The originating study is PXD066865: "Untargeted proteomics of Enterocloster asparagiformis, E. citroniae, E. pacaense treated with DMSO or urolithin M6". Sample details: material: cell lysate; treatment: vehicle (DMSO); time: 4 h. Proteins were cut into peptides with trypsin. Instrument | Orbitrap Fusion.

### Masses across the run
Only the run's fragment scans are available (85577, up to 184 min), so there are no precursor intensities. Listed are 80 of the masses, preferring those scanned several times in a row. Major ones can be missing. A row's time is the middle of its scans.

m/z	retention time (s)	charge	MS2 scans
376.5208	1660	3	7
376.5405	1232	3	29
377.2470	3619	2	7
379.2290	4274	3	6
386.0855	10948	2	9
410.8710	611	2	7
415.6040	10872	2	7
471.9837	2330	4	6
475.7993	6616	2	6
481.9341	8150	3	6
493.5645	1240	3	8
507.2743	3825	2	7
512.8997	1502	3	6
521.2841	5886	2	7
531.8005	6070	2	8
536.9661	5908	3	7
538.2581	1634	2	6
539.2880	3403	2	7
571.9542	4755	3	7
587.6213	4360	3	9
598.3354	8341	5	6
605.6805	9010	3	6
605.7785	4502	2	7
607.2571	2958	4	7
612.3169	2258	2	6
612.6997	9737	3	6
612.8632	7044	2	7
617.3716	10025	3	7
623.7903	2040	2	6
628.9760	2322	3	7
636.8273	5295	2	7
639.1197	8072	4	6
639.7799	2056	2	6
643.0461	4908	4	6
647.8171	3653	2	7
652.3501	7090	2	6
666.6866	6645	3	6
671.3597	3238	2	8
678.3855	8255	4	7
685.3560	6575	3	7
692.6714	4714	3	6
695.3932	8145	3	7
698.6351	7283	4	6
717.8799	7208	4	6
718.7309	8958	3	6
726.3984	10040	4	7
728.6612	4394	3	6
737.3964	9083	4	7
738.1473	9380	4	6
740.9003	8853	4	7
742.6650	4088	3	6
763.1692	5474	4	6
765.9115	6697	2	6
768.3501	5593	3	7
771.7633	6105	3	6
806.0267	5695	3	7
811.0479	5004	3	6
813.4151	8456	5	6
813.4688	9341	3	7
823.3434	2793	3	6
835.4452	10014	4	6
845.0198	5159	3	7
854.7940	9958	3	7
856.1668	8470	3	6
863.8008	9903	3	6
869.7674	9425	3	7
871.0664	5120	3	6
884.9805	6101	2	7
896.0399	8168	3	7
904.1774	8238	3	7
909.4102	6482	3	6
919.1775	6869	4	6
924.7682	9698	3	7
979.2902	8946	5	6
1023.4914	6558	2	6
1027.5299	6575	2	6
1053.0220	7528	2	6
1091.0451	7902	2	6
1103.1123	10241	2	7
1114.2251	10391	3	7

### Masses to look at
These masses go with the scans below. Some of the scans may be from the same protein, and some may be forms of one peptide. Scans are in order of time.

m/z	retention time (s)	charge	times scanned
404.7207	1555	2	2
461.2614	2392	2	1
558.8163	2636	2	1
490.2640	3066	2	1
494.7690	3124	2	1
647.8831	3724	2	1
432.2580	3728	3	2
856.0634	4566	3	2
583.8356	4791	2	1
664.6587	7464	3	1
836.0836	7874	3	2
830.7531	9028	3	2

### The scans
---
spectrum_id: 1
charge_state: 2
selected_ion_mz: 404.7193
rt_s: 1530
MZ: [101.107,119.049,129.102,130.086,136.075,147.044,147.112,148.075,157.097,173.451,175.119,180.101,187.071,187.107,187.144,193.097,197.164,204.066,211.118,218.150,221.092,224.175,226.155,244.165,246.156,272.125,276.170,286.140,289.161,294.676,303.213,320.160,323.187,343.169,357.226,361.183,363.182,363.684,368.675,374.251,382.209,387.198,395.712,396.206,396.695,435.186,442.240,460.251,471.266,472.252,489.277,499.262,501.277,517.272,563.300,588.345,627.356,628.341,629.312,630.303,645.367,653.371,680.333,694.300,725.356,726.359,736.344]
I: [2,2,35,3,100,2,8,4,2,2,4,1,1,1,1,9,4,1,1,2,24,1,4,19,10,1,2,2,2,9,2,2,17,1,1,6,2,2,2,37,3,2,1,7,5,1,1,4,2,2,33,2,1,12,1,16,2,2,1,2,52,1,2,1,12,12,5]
Peptide call: YGVDARK (confidence 99%)
Protein: Chaperonin GroEL (groL, C0CXN0, [Clostridium] asparagiforme)
Assigned peaks:
101.107: imm. K
129.102: y1-H2O
130.086: y1-NH3
136.075: imm. Y
147.112: y1
157.097: internal-GV
187.071: internal-DA
193.097: a2
221.092: b2
272.125: internal-GVD
286.140: internal-VDA
294.676: y5++
303.213: y2
320.160: b3
323.187: y6++
343.169: internal-DAR
357.226: y3-NH3
374.251: y3
395.712: precursor-H2O++
396.206: precursor-NH3++
435.186: b4
442.240: internal-VDAR
471.266: y4-H2O
472.252: y4-NH3
489.277: y4
588.345: y5
627.356: y6-H2O
628.341: y6-NH3
645.367: y6

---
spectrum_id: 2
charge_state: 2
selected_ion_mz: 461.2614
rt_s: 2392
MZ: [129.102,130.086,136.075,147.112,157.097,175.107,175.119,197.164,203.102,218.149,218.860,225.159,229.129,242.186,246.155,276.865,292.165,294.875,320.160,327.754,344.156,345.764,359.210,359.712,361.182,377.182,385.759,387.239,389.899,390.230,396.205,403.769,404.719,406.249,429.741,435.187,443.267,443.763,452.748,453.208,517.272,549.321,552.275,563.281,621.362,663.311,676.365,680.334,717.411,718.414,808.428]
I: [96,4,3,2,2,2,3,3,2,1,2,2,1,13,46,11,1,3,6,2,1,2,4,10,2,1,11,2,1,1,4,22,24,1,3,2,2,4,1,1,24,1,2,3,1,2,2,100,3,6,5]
Peptide call: IKYGVDAR (confidence 95%)
Protein: Chaperonin GroEL (groL, C0CXN0, [Clostridium] asparagiforme)
Assigned peaks:
129.102: internal-GV-CO
136.075: imm. Y
157.097: internal-GV
175.119: y1
225.159: b2-NH3
229.129: y2-NH3
242.186: b2
246.155: y2
292.165: internal-KY
320.160: internal-YGV
344.156: y3-NH3
361.182: y3
387.239: b3-H2O
396.205: y7-NH3++
404.719: y7++
435.187: internal-YGVD
452.748: precursor-NH3++
517.272: y5
663.311: y6-NH3
676.365: b6
680.334: y6
808.428: y7

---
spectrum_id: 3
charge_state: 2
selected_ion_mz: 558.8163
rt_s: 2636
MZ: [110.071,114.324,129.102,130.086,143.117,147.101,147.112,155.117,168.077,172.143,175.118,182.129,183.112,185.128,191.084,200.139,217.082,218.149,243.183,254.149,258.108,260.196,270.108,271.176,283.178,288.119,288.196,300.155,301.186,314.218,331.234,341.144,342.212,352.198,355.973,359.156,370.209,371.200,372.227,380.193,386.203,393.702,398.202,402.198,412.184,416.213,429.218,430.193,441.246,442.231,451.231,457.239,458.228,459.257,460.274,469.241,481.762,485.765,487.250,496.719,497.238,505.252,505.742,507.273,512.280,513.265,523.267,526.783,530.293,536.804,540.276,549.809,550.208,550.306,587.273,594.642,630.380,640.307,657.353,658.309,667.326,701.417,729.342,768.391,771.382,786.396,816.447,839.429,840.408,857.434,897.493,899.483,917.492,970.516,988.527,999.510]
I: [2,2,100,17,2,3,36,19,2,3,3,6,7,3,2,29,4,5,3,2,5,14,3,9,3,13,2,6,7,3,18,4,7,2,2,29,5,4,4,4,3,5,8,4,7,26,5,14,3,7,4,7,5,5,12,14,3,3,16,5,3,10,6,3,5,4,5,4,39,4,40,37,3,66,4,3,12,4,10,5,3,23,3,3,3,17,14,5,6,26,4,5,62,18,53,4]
Peptide call: KATDAAVEAIK (confidence 99%)
Protein: Chaperonin GroEL (groL, C0CXN0, [Clostridium] asparagiforme)
Assigned peaks:
129.102: y1-H2O
130.086: y1-NH3
147.112: y1
172.143: a2
182.129: b2-H2O
183.112: b2-NH3
185.128: internal-AI
200.139: b2
217.082: internal-TD
258.108: internal-DAA
260.196: y2
270.108: internal-ATD-H2O
283.178: b3-H2O
288.119: internal-ATD
300.155: internal-AVE
301.186: b3
331.234: y3
359.156: internal-ATDA
393.702: b8++
398.202: b4-H2O
416.213: b4
429.218: b9++
459.257: a5
460.274: y4
469.241: b5-H2O
485.765: b10++
487.250: b5
540.276: b6-H2O
549.809: precursor-H2O++
550.306: precursor-NH3++
630.380: y6
657.353: b7
701.417: y7
768.391: b8-H2O
786.396: b8
816.447: y8
839.429: b9-H2O
840.408: b9-NH3
857.434: b9
899.483: y9-H2O
917.492: y9
970.516: b10
988.527: y10

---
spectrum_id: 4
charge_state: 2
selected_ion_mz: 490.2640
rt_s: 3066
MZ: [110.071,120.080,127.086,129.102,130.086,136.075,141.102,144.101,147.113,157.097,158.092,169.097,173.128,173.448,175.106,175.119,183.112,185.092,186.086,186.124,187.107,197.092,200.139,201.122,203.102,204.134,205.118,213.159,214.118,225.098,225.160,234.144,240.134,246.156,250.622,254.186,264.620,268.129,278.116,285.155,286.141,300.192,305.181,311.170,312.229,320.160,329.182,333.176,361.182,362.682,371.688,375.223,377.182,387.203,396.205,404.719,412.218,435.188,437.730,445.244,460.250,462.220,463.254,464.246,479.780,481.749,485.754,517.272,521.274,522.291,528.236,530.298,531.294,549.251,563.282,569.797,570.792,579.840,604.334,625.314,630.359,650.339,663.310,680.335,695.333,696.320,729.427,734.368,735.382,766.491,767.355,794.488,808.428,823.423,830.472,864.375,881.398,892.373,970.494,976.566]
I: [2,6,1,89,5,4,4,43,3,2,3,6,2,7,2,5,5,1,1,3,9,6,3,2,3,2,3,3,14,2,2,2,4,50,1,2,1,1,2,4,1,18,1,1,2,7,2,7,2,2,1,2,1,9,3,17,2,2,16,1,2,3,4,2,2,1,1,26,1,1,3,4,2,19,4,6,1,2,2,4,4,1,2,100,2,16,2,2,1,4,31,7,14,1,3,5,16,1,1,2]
Peptide call: unassigned

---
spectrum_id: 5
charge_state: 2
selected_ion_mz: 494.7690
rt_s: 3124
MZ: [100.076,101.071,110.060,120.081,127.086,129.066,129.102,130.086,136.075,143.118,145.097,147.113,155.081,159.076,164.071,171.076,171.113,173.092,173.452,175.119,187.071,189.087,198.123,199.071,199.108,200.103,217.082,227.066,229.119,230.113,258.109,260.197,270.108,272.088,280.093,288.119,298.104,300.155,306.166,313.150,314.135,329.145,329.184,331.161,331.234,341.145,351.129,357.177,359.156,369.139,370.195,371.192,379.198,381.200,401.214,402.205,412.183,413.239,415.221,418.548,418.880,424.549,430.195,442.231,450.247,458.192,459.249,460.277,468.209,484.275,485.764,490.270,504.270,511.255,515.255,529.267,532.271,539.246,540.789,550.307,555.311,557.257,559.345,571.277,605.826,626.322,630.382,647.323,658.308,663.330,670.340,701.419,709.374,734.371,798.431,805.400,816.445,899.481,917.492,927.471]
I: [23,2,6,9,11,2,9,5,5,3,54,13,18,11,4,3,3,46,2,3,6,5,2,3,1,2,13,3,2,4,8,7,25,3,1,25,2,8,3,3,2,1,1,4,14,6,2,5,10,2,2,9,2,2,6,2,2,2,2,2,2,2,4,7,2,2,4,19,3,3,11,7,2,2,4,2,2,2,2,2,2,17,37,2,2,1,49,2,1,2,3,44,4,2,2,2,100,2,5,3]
Relative to scan 3, this peptide measures about 128.09 Da lighter. Shared peaks include that scan's y1, y2, y3, y4, y6, y7, y8 and y9. Moved by the same mass: scan 3's b3 to 173.092 (b2 here), b4 to 288.119 (b3 here), b5 to 359.156 (b4 here), b7 to 529.267 (b6 here), b8 to 658.308 (b7 here).
Peptide call: ATDAAVEAIK (confidence 99%)
Protein: Chaperonin GroEL (groL, C0CXN0, [Clostridium] asparagiforme)
Assigned peaks:
129.102: y1-H2O
130.086: y1-NH3
143.118: internal-AV-CO
145.097: a2
147.113: y1
155.081: b2-H2O
159.076: internal-DA-CO
171.113: internal-AV
173.092: b2
187.071: internal-DA
189.087: internal-TD-CO
199.071: internal-TD-H2O
217.082: internal-TD
229.119: internal-VE
258.109: internal-DAA
260.197: y2
270.108: b3-H2O
288.119: b3
300.155: internal-AVE
331.161: a4
331.234: y3
341.145: b4-H2O
357.177: internal-DAAV
359.156: b4
371.192: internal-AAVE
412.183: b5-H2O
413.239: internal-VEAI
430.195: b5
450.247: y9-H2O++
459.249: y9++
460.277: y4
485.764: precursor-H2O++
511.255: b6-H2O
529.267: b6
559.345: y5
630.382: y6
658.308: b7
701.419: y7
798.431: y8-H2O
816.445: y8
899.481: y9-H2O
917.492: y9

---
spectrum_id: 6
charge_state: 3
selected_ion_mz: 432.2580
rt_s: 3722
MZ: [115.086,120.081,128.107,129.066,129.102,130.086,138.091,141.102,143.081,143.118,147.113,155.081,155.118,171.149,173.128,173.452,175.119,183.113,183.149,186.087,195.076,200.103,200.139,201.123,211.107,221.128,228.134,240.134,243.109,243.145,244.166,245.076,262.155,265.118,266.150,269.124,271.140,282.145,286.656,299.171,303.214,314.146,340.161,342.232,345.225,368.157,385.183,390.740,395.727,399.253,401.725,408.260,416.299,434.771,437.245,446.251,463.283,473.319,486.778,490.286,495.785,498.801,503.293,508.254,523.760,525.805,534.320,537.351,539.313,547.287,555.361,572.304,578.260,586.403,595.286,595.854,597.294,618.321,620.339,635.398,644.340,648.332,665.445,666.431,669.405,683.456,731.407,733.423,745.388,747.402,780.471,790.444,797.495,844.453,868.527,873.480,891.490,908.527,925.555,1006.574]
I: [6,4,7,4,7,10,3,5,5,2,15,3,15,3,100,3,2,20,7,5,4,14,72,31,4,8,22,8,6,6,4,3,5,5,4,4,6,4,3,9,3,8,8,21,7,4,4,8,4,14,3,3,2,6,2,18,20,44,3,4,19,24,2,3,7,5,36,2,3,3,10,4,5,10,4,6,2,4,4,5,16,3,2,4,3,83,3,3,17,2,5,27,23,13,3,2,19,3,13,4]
Peptide call: NLAAGANPIGLRK (confidence 99%)
Protein: Chaperonin GroEL (groL, C0CXN0, [Clostridium] asparagiforme)
Assigned peaks:
115.086: internal-AA-CO
129.066: internal-AG
129.102: y1-H2O
130.086: y1-NH3
143.081: internal-AA
147.113: y1
186.087: internal-AN
200.103: internal-AAG
200.139: a2
211.107: b2-NH3
228.134: b2
243.109: internal-GAN
271.140: internal-AAGA
282.145: b3-NH3
299.171: b3
303.214: y2
314.146: internal-AGAN
340.161: internal-GANP
342.232: y6++
390.740: y7-NH3++
399.253: y7++
416.299: y3
434.771: y8++
463.283: y9++
473.319: y4
490.286: y10-NH3++
498.801: y10++
525.805: y11-NH3++
534.320: y11++
537.351: internal-PIGLR
586.403: y5
595.286: b7-NH3
666.431: y6-NH3
683.456: y6
780.471: y7-NH3
797.495: y7
908.527: y9-NH3
925.555: y9

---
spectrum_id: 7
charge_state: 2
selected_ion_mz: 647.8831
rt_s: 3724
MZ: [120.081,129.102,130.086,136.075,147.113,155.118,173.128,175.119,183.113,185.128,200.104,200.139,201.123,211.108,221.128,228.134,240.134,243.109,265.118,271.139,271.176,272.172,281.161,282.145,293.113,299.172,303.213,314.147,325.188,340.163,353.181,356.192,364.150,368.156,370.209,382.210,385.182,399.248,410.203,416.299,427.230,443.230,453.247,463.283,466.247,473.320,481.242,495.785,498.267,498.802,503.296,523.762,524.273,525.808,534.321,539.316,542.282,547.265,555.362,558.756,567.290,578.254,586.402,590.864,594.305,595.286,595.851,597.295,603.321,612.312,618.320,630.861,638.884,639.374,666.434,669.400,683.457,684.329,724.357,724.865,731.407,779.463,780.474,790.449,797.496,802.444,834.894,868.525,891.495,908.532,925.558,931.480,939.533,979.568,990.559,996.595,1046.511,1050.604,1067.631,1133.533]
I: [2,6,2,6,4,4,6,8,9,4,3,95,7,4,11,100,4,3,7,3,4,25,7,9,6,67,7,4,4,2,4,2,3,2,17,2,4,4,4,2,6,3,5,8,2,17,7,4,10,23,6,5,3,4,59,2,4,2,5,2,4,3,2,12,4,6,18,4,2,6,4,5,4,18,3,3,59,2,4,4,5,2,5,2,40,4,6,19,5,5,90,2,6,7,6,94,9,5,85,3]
The same neutral mass as scan 6, at another charge and at about the same time. The peaks in common include that scan's y4, y5, y6, y7, y9, y9++, y10++ and y11++.
Peptide call: NLAAGANPIGLRK (confidence 99%)
Protein: Chaperonin GroEL (groL, C0CXN0, [Clostridium] asparagiforme)
Assigned peaks:
129.102: y1-H2O
130.086: y1-NH3
147.113: y1
185.128: internal-LA
200.104: internal-AAG
200.139: a2
211.108: b2-NH3
228.134: b2
243.109: internal-GAN
271.139: internal-AAGA
271.176: a3
281.161: b3-H2O
282.145: b3-NH3
299.172: b3
303.213: y2
314.147: internal-AGAN
325.188: internal-NPI
340.163: internal-GANP
353.181: b4-NH3
370.209: b4
382.210: internal-NPIG
410.203: b5-NH3
416.299: y3
427.230: b5
463.283: y9++
473.320: y4
481.242: b6-NH3
498.267: b6
498.802: y10++
525.808: y11-NH3++
534.321: y11++
586.402: y5
590.864: y12++
594.305: b7-H2O
595.286: b7-NH3
612.312: b7
638.884: precursor-H2O++
639.374: precursor-NH3++
666.434: y6-NH3
683.457: y6
780.474: y7-NH3
797.496: y7
908.532: y9-NH3
925.558: y9
979.568: y10-NH3
996.595: y10
1050.604: y11-NH3
1067.631: y11
Further peaks fit a co-eluting peptide: TFDEALDKAER [z=2] - y1 175.119, b3 364.150, y4 503.296, y5 618.320, y6 731.407, y7 802.444, y8 931.480, y9 1046.511

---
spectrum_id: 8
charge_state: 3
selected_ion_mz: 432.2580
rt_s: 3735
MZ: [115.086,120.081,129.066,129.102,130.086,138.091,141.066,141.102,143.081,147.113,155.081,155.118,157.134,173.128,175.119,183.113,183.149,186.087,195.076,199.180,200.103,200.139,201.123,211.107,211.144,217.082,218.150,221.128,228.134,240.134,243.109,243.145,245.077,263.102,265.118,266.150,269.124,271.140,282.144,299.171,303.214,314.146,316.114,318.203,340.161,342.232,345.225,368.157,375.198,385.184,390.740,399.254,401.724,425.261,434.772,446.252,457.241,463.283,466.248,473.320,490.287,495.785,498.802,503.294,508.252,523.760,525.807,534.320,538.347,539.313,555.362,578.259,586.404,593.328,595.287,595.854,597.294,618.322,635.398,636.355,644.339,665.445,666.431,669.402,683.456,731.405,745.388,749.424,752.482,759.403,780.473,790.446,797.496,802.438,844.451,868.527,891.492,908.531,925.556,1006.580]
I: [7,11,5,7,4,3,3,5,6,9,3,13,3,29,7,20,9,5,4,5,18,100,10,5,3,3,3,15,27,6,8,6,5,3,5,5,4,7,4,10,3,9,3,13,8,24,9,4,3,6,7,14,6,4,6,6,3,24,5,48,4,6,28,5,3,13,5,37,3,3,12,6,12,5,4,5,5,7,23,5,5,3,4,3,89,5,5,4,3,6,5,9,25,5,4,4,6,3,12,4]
Same precursor as scan 6 and at about the same time. Recurring here: that scan's y6++, y7, y7++, y8++, y9, y9++, y10++ and y11++.
Peptide call: NLAAGANPIGLRK (confidence 99%)
Protein: Chaperonin GroEL (groL, C0CXN0, [Clostridium] asparagiforme)
Assigned peaks:
115.086: internal-AA-CO
129.066: internal-AG
129.102: y1-H2O
130.086: y1-NH3
143.081: internal-AA
147.113: y1
183.149: internal-PI-CO
186.087: internal-AN
200.103: internal-AAG
200.139: a2
211.107: b2-NH3
211.144: internal-PI
228.134: b2
243.109: internal-GAN
271.140: internal-AAGA
282.144: b3-NH3
299.171: b3
303.214: y2
314.146: internal-AGAN
340.161: internal-GANP
342.232: y6++
390.740: y7-NH3++
399.254: y7++
434.772: y8++
463.283: y9++
473.320: y4
490.287: y10-NH3++
498.802: y10++
525.807: y11-NH3++
534.320: y11++
586.404: y5
595.287: b7-NH3
666.431: y6-NH3
683.456: y6
780.473: y7-NH3
797.496: y7
908.531: y9-NH3
925.556: y9
Further peaks fit a co-eluting peptide: TFDEALDKAER [z=3] - y1 175.119, y3 375.198, y4 503.294, y5 618.322, y6 731.405, y7 802.438

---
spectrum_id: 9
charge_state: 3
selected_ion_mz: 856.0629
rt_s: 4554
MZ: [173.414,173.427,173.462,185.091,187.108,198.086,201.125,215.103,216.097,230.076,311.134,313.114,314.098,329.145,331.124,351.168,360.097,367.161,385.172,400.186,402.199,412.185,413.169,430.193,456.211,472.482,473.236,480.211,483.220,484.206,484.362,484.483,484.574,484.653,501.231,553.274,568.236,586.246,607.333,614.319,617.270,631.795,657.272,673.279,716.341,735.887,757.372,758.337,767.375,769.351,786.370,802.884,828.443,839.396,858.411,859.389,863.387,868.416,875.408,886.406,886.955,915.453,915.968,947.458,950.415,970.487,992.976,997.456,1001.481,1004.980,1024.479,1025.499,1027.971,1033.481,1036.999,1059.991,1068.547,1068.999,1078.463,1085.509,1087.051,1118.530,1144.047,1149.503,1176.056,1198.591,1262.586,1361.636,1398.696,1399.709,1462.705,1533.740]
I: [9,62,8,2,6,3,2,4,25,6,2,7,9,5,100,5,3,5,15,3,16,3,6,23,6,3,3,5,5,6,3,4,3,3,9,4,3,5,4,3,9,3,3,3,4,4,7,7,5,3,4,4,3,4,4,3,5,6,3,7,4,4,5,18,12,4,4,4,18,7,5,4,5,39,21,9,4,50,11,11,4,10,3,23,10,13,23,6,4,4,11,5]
Peptide call: TNDVAGDGTTTATVLAQSM[+15.9949]VHEGM[+15.9949]K (confidence 99%)
Protein: Chaperonin GroEL (groL, C0CXN0, [Clostridium] asparagiforme)
Assigned peaks:
187.108: internal-DV-CO
198.086: b2-H2O
201.125: internal-TV
215.103: internal-DV
216.097: b2
230.076: internal-ND
313.114: b3-H2O
314.098: b3-NH3
329.145: internal-NDV
331.124: b3
351.168: y3
402.199: a4
412.185: b4-H2O
413.169: b4-NH3
430.193: b4
473.236: a5
480.211: y4
483.220: b5-H2O
484.206: b5-NH3
501.231: b5
553.274: y5-CH4SO
617.270: y5
631.795: y11++
673.279: b7
716.341: y6
767.375: y14++
863.387: y7
868.416: y16++
886.406: y8-CH4SO
915.453: y18-CH4SO++
947.458: y18++
950.415: y8
1001.481: y20-CH4SO++
1004.980: y19++
1024.479: y20-H2O++
1033.481: y20++
1036.999: y21-CH4SO++
1059.991: y21-H2O++
1068.999: y21++
1078.463: y9
1085.509: y10-CH4SO
1118.530: y22++
1144.047: y23-CH4SO++
1149.503: y10
1176.056: y23++
1198.591: y11-CH4SO
1262.586: y11
1398.696: y13-CH4SO
1399.709: y13-CH4SO isotope
1462.705: y13
1533.740: y14

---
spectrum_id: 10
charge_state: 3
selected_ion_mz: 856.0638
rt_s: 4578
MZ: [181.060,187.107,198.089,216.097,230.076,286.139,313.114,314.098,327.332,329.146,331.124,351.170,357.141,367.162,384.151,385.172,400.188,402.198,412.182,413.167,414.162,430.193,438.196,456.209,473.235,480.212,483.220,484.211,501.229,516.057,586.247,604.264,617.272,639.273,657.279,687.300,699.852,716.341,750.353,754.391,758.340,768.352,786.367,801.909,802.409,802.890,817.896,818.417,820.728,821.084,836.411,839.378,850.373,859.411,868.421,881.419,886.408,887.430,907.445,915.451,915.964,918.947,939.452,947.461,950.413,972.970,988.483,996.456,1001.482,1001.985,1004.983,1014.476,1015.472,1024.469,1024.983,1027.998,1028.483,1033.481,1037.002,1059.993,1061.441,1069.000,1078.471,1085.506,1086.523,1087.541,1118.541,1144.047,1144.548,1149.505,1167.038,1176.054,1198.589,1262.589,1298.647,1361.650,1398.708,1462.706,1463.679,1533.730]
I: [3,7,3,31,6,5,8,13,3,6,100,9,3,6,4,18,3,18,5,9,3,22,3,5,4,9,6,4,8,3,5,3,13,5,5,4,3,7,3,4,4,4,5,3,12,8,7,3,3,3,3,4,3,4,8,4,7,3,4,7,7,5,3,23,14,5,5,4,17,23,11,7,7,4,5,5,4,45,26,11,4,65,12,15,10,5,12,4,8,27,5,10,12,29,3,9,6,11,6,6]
The same precursor as scan 9 and at about the same time. Shared peaks include that scan's y14, y16++, y18++, y19++, y20++, y21++, y22++ and y23++.
Peptide call: TNDVAGDGTTTATVLAQSM[+15.9949]VHEGM[+15.9949]K (confidence 99%)
Protein: Chaperonin GroEL (groL, C0CXN0, [Clostridium] asparagiforme)
Assigned peaks:
198.089: b2-H2O
216.097: b2
230.076: internal-ND
286.139: internal-DVA
313.114: b3-H2O
314.098: b3-NH3
329.146: internal-NDV
331.124: b3
351.170: y3
402.198: a4
412.182: b4-H2O
413.167: b4-NH3
430.193: b4
473.235: a5
480.212: y4
483.220: b5-H2O
484.211: b5-NH3
501.229: b5
617.272: y5
716.341: y6
817.896: y15++
859.411: y16-H2O++
868.421: y16++
886.408: y8-CH4SO
918.947: y17++
947.461: y18++
950.413: y8
972.970: y19-CH4SO++
996.456: y19-NH3++
1001.482: y20-CH4SO++
1001.985: y20-CH4SO++ isotope
1004.983: y19++
1024.469: y20-H2O++
1024.983: y20-NH3++
1033.481: y20++
1037.002: y21-CH4SO++
1059.993: y21-H2O++
1061.441: y9-NH3
1069.000: y21++
1078.471: y9
1085.506: y10-CH4SO
1118.541: y22++
1144.047: y23-CH4SO++
1144.548: y23-CH4SO++ isotope
1149.505: y10
1167.038: y23-H2O++
1176.054: y23++
1198.589: y11-CH4SO
1262.589: y11
1361.650: y12
1398.708: y13-CH4SO
1462.706: y13
1533.730: y14

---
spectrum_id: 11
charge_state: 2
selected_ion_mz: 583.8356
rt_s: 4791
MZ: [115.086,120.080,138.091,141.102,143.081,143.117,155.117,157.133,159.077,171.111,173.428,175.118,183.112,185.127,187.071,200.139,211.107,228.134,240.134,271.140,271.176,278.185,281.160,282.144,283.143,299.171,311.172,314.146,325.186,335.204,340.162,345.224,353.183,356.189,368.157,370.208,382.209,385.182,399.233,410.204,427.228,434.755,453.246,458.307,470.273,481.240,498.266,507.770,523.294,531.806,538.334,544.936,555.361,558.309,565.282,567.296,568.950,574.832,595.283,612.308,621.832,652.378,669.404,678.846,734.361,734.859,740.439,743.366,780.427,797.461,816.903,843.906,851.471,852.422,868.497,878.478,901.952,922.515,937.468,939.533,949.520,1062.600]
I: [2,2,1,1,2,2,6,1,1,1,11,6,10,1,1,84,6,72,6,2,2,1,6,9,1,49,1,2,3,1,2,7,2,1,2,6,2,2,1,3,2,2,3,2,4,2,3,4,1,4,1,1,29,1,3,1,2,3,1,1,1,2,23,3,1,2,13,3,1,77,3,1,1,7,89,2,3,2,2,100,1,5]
Relative to scan 7, the neutral mass is about 128.10 Da lighter. Shared peaks include that scan's b2, b3, b4, b5, b6 and b7. Moved by the same mass: that scan's y2 to 175.118 (y1 here), y4 to 345.224 (y3 here), y5 to 458.307 (y4 here), y6 to 555.361 (y5 here), y7 to 669.404 (y6 here).
Peptide call: NLAAGANPIGLR (confidence 99%)
Protein: Chaperonin GroEL (groL, C0CXN0, [Clostridium] asparagiforme)
Assigned peaks:
115.086: internal-AA-CO
143.081: internal-AA
143.117: internal-IG-CO
157.133: internal-LA-CO
171.111: internal-IG
175.118: y1
185.127: internal-LA
200.139: a2
211.107: b2-NH3
228.134: b2
271.140: internal-AAGA
271.176: a3
281.160: b3-H2O
282.144: b3-NH3
299.171: b3
314.146: internal-AGAN
325.186: internal-NPI
335.204: y6++
340.162: internal-GANP
345.224: y3
353.183: b4-NH3
370.208: b4
382.209: internal-NPIG
399.233: y8++
410.204: b5-NH3
427.228: b5
434.755: y9++
458.307: y4
470.273: y10++
481.240: b6-NH3
498.266: b6
538.334: y5-NH3
555.361: y5
574.832: precursor-H2O++
595.283: b7-NH3
612.308: b7
652.378: y6-NH3
669.404: y6
740.439: y7
780.427: y8-NH3
797.461: y8
851.471: y9-NH3
868.497: y9
922.515: y10-NH3
939.533: y10

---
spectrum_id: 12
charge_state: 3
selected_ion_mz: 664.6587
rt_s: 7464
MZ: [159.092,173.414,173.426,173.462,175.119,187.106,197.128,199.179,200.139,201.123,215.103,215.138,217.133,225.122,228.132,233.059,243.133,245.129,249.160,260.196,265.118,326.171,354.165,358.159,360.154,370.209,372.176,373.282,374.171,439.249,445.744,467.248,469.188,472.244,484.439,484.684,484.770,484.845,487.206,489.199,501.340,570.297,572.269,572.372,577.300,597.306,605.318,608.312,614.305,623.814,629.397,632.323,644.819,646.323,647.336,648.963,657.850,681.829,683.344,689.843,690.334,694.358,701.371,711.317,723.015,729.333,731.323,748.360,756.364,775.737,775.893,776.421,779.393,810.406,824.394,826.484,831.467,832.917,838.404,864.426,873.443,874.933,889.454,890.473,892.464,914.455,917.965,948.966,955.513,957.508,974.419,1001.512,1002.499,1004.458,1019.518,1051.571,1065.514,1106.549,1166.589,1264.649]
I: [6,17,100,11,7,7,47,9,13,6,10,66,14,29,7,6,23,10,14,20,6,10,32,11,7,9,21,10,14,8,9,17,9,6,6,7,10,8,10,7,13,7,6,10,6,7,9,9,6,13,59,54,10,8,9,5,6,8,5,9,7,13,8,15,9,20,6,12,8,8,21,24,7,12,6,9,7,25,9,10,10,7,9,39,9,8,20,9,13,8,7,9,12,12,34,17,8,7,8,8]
Peptide call: EIELEDPFENM[+15.9949]GAQLIK (confidence 99%)
Protein: Chaperonin GroEL (groL, C0CXN0, [Clostridium] asparagiforme)
Assigned peaks:
215.138: a2
217.133: internal-PF-CO
225.122: b2-H2O
243.133: b2
245.129: internal-PF
260.196: y2
354.165: b3-H2O
358.159: internal-LED
360.154: internal-DPF
370.209: internal-GAQL
372.176: b3
373.282: y3
374.171: internal-PFE
445.744: y8++
467.248: b4-H2O
487.206: internal-ELED
489.199: internal-EDPF
501.340: y4
572.372: y5
614.305: b5
623.814: y11-NH3++
629.397: y6
632.323: y11++
689.843: y12++
711.317: b6-H2O
729.333: b6
776.421: y7
873.443: y8-NH3
890.473: y8
955.513: y9-CH4SO
1001.512: y9-H2O
1002.499: y9-NH3
1019.518: y9
1166.589: y10

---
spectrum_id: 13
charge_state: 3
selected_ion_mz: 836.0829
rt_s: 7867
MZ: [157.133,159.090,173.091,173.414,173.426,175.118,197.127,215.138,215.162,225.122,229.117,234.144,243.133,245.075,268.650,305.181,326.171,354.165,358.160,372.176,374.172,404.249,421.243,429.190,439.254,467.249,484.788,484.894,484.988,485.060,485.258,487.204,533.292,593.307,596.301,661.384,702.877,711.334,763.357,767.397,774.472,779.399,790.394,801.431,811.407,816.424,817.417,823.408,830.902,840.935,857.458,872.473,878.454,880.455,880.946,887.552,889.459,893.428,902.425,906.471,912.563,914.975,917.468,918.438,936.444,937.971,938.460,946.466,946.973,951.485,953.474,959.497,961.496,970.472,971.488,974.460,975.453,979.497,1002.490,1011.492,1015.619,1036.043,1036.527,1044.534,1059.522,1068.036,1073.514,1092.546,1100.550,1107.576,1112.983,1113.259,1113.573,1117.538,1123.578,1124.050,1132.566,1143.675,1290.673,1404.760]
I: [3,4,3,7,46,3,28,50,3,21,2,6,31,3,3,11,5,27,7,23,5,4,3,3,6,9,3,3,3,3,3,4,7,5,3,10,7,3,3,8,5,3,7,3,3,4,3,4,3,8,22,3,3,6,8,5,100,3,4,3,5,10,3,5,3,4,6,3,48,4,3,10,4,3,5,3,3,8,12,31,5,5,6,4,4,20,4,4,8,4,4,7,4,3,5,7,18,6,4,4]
Compared with scan 12, the neutral mass is about 514.27 Da heavier. The peaks in common include that scan's b2 and b3. Moved by the same mass: that scan's y2 to 774.472 (y7 here), y3 to 887.552 (y8 here), y4 to 1015.619 (y9 here), y6 to 1143.675 (y11 here), y8 to 1404.760 (y13 here).
Peptide call: EIELEDPFENM[+15.9949]GAQLIKEVASK (confidence 99%)
Protein: Chaperonin GroEL (groL, C0CXN0, [Clostridium] asparagiforme)
Assigned peaks:
215.138: a2
225.122: b2-H2O
229.117: internal-EV
234.144: y2
243.133: b2
245.075: internal-ED
305.181: y3
354.165: b3-H2O
358.160: internal-LED
372.176: b3
374.172: internal-PFE
404.249: y4
467.249: b4-H2O
485.258: b4
487.204: internal-ELED
533.292: y5
661.384: y6
702.877: y13++
767.397: y14++
774.472: y7
840.935: y15++
857.458: y16-CH4SO++
880.455: y16-H2O++
880.946: y16-NH3++
887.552: y8
889.459: y16++
914.975: y17-CH4SO++
937.971: y17-H2O++
938.460: y17-NH3++
946.973: y17++
979.497: y18-CH4SO++
1002.490: y18-H2O++
1011.492: y18++
1015.619: y9
1036.043: y19-CH4SO++
1059.522: y19-NH3++
1068.036: y19++
1100.550: y20-CH4SO++
1124.050: y20-NH3++
1132.566: y20++
1143.675: y11
1404.760: y13

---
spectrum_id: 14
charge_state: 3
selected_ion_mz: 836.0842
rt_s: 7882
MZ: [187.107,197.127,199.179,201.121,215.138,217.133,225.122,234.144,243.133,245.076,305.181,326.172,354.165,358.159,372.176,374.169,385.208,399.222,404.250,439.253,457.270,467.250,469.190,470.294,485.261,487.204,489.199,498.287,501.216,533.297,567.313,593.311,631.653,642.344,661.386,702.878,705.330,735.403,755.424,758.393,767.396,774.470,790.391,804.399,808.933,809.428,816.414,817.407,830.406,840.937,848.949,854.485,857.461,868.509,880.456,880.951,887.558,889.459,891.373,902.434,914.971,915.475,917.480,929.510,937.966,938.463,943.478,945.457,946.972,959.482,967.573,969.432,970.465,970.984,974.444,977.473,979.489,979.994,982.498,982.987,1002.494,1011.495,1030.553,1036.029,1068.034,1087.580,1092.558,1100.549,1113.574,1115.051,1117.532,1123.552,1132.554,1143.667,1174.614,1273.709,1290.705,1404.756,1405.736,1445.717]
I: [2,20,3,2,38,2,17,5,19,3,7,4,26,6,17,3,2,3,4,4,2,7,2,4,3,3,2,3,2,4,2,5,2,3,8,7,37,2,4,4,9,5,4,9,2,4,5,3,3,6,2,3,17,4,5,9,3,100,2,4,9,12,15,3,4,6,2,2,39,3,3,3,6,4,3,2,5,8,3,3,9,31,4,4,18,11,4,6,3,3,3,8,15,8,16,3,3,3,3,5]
Same precursor as scan 13 and at about the same time. Shared peaks include that scan's y13++, y14++, y15++, y16++, y17++, y18++, y19++ and y20++.
Peptide call: EIELEDPFENM[+15.9949]GAQLIKEVASK (confidence 99%)
Protein: Chaperonin GroEL (groL, C0CXN0, [Clostridium] asparagiforme)
Assigned peaks:
215.138: a2
225.122: b2-H2O
234.144: y2
243.133: b2
245.076: internal-ED
305.181: y3
354.165: b3-H2O
358.159: internal-LED
372.176: b3
374.169: internal-PFE
404.250: y4
467.250: b4-H2O
470.294: internal-IKEV
485.261: b4
487.204: internal-ELED
489.199: internal-EDPF
533.297: y5
661.386: y6
702.878: y13++
735.403: y14-CH4SO++
758.393: y14-H2O++
767.396: y14++
774.470: y7
808.933: y15-CH4SO++
809.428: y15-CH4SO++ isotope
830.406: precursor-NH3+++
840.937: y15++
857.461: y16-CH4SO++
880.456: y16-H2O++
880.951: y16-NH3++
887.558: y8
889.459: y16++
914.971: y17-CH4SO++
915.475: y17-CH4SO++ isotope
937.966: y17-H2O++
938.463: y17-NH3++
946.972: y17++
979.489: y18-CH4SO++
979.994: y18-CH4SO++ isotope
1002.494: y18-H2O++
1011.495: y18++
1036.029: y19-CH4SO++
1068.034: y19++
1123.552: y20-H2O++
1132.554: y20++
1143.667: y11
1290.705: y12
1404.756: y13

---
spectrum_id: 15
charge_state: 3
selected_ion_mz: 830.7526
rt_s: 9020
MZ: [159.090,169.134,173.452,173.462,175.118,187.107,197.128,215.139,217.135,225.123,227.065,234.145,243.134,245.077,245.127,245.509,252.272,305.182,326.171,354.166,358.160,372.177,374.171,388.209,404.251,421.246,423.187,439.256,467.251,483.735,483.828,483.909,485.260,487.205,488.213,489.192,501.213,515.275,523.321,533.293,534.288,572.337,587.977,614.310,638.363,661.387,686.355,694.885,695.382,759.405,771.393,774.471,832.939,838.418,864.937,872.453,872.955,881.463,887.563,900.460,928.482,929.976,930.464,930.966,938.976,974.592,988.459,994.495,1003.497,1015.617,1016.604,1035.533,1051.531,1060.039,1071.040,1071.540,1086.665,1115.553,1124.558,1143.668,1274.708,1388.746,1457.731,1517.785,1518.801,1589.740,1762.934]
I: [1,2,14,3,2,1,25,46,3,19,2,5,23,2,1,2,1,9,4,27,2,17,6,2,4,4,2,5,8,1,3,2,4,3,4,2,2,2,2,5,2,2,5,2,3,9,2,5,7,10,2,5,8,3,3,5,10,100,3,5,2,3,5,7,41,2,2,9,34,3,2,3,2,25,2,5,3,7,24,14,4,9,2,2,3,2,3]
Against scan 13, the neutral mass is about 15.99 Da lighter. Shared peaks include that scan's y3, y4, y5, y6, y7, y8, y9 and y11. Moved by the same mass, divided by the ion's charge: that scan's y13 to 1388.746, y13++ to 694.885, y14++ to 759.405, y15++ to 832.939, y16++ to 881.463.
Peptide call: EIELEDPFENMGAQLIKEVASK (confidence 99%)
Protein: Chaperonin GroEL (groL, C0CXN0, [Clostridium] asparagiforme)
Assigned peaks:
215.139: a2
217.135: internal-PF-CO
225.123: b2-H2O
227.065: internal-ED-H2O
234.145: y2
243.134: b2
245.077: internal-ED
245.127: internal-PF
305.182: y3
354.166: b3-H2O
358.160: internal-LED
372.177: b3
374.171: internal-PFE
404.251: y4
467.251: b4-H2O
485.260: b4
487.205: internal-ELED
488.213: internal-PFEN
515.275: y5-H2O
533.293: y5
572.337: y11++
614.310: b5
661.387: y6
694.885: y13++
695.382: y13++ isotope
759.405: y14++
774.471: y7
832.939: y15++
872.453: y16-H2O++
872.955: y16-NH3++
881.463: y16++
887.563: y8
929.976: y17-H2O++
930.464: y17-NH3++
930.966: y17-NH3++ isotope
938.976: y17++
994.495: y18-H2O++
1003.497: y18++
1015.617: y9
1051.531: y19-NH3++
1060.039: y19++
1086.665: y10
1115.553: y20-H2O++
1124.558: y20++
1143.668: y11
1274.708: y12
1388.746: y13
1517.785: y14
1518.801: y14 isotope

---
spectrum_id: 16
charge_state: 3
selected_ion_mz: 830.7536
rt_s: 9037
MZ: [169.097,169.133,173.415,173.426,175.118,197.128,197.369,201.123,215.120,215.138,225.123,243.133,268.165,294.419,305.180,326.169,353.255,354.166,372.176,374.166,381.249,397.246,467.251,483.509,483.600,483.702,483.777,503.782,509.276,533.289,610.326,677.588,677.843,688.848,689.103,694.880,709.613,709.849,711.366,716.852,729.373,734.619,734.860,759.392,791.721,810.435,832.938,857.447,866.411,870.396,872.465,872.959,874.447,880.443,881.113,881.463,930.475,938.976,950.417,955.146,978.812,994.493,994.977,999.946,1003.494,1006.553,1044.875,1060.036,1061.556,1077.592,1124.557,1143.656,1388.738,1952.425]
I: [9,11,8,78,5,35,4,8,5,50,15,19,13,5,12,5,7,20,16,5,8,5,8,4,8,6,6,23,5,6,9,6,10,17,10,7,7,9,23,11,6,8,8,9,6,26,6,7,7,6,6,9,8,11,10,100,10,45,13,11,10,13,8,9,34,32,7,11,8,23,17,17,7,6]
Same precursor as scan 15 and at about the same time. Recurring here: that scan's y13++, y14++, y15++, y16++, y17++, y18++, y19++ and y20++.
Peptide call: EIELEDPFENMGAQLIKEVASK (confidence 99%)
Protein: Chaperonin GroEL (groL, C0CXN0, [Clostridium] asparagiforme)
Assigned peaks:
215.138: a2
225.123: b2-H2O
243.133: b2
305.180: y3
354.166: b3-H2O
372.176: b3
374.166: internal-PFE
467.251: b4-H2O
533.289: y5
694.880: y13++
759.392: y14++
832.938: y15++
872.465: y16-H2O++
872.959: y16-NH3++
881.463: y16++
930.475: y17-NH3++
938.976: y17++
994.493: y18-H2O++
994.977: y18-NH3++
1003.494: y18++
1060.036: y19++
1124.557: y20++
1143.656: y11
1388.738: y13

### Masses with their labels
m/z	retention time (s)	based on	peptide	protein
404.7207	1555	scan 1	YGVDARK	groL
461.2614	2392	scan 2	IKYGVDAR	groL
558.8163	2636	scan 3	KATDAAVEAIK	groL
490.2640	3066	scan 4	not assigned	-
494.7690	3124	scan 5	ATDAAVEAIK	groL
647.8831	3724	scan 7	NLAAGANPIGLRK	groL
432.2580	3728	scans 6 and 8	NLAAGANPIGLRK	groL
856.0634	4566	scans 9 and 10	TNDVAGDGTTTATVLAQSM[+15.9949]VHEGM[+15.9949]K	groL
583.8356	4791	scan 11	NLAAGANPIGLR	groL
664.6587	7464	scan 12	EIELEDPFENM[+15.9949]GAQLIK	groL
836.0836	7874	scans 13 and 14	EIELEDPFENM[+15.9949]GAQLIKEVASK	groL
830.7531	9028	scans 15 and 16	EIELEDPFENMGAQLIKEVASK	groL

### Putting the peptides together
- Scans 1, 2, 3, 5, 6, 7, 8, 9, 10, 11, 12, 13, 14, 15 and 16: 9 peptides of Chaperonin GroEL (groL, C0CXN0, [Clostridium] asparagiforme). These scans cover residues 5-13, 58-117 and 121-131 of its 540 residues.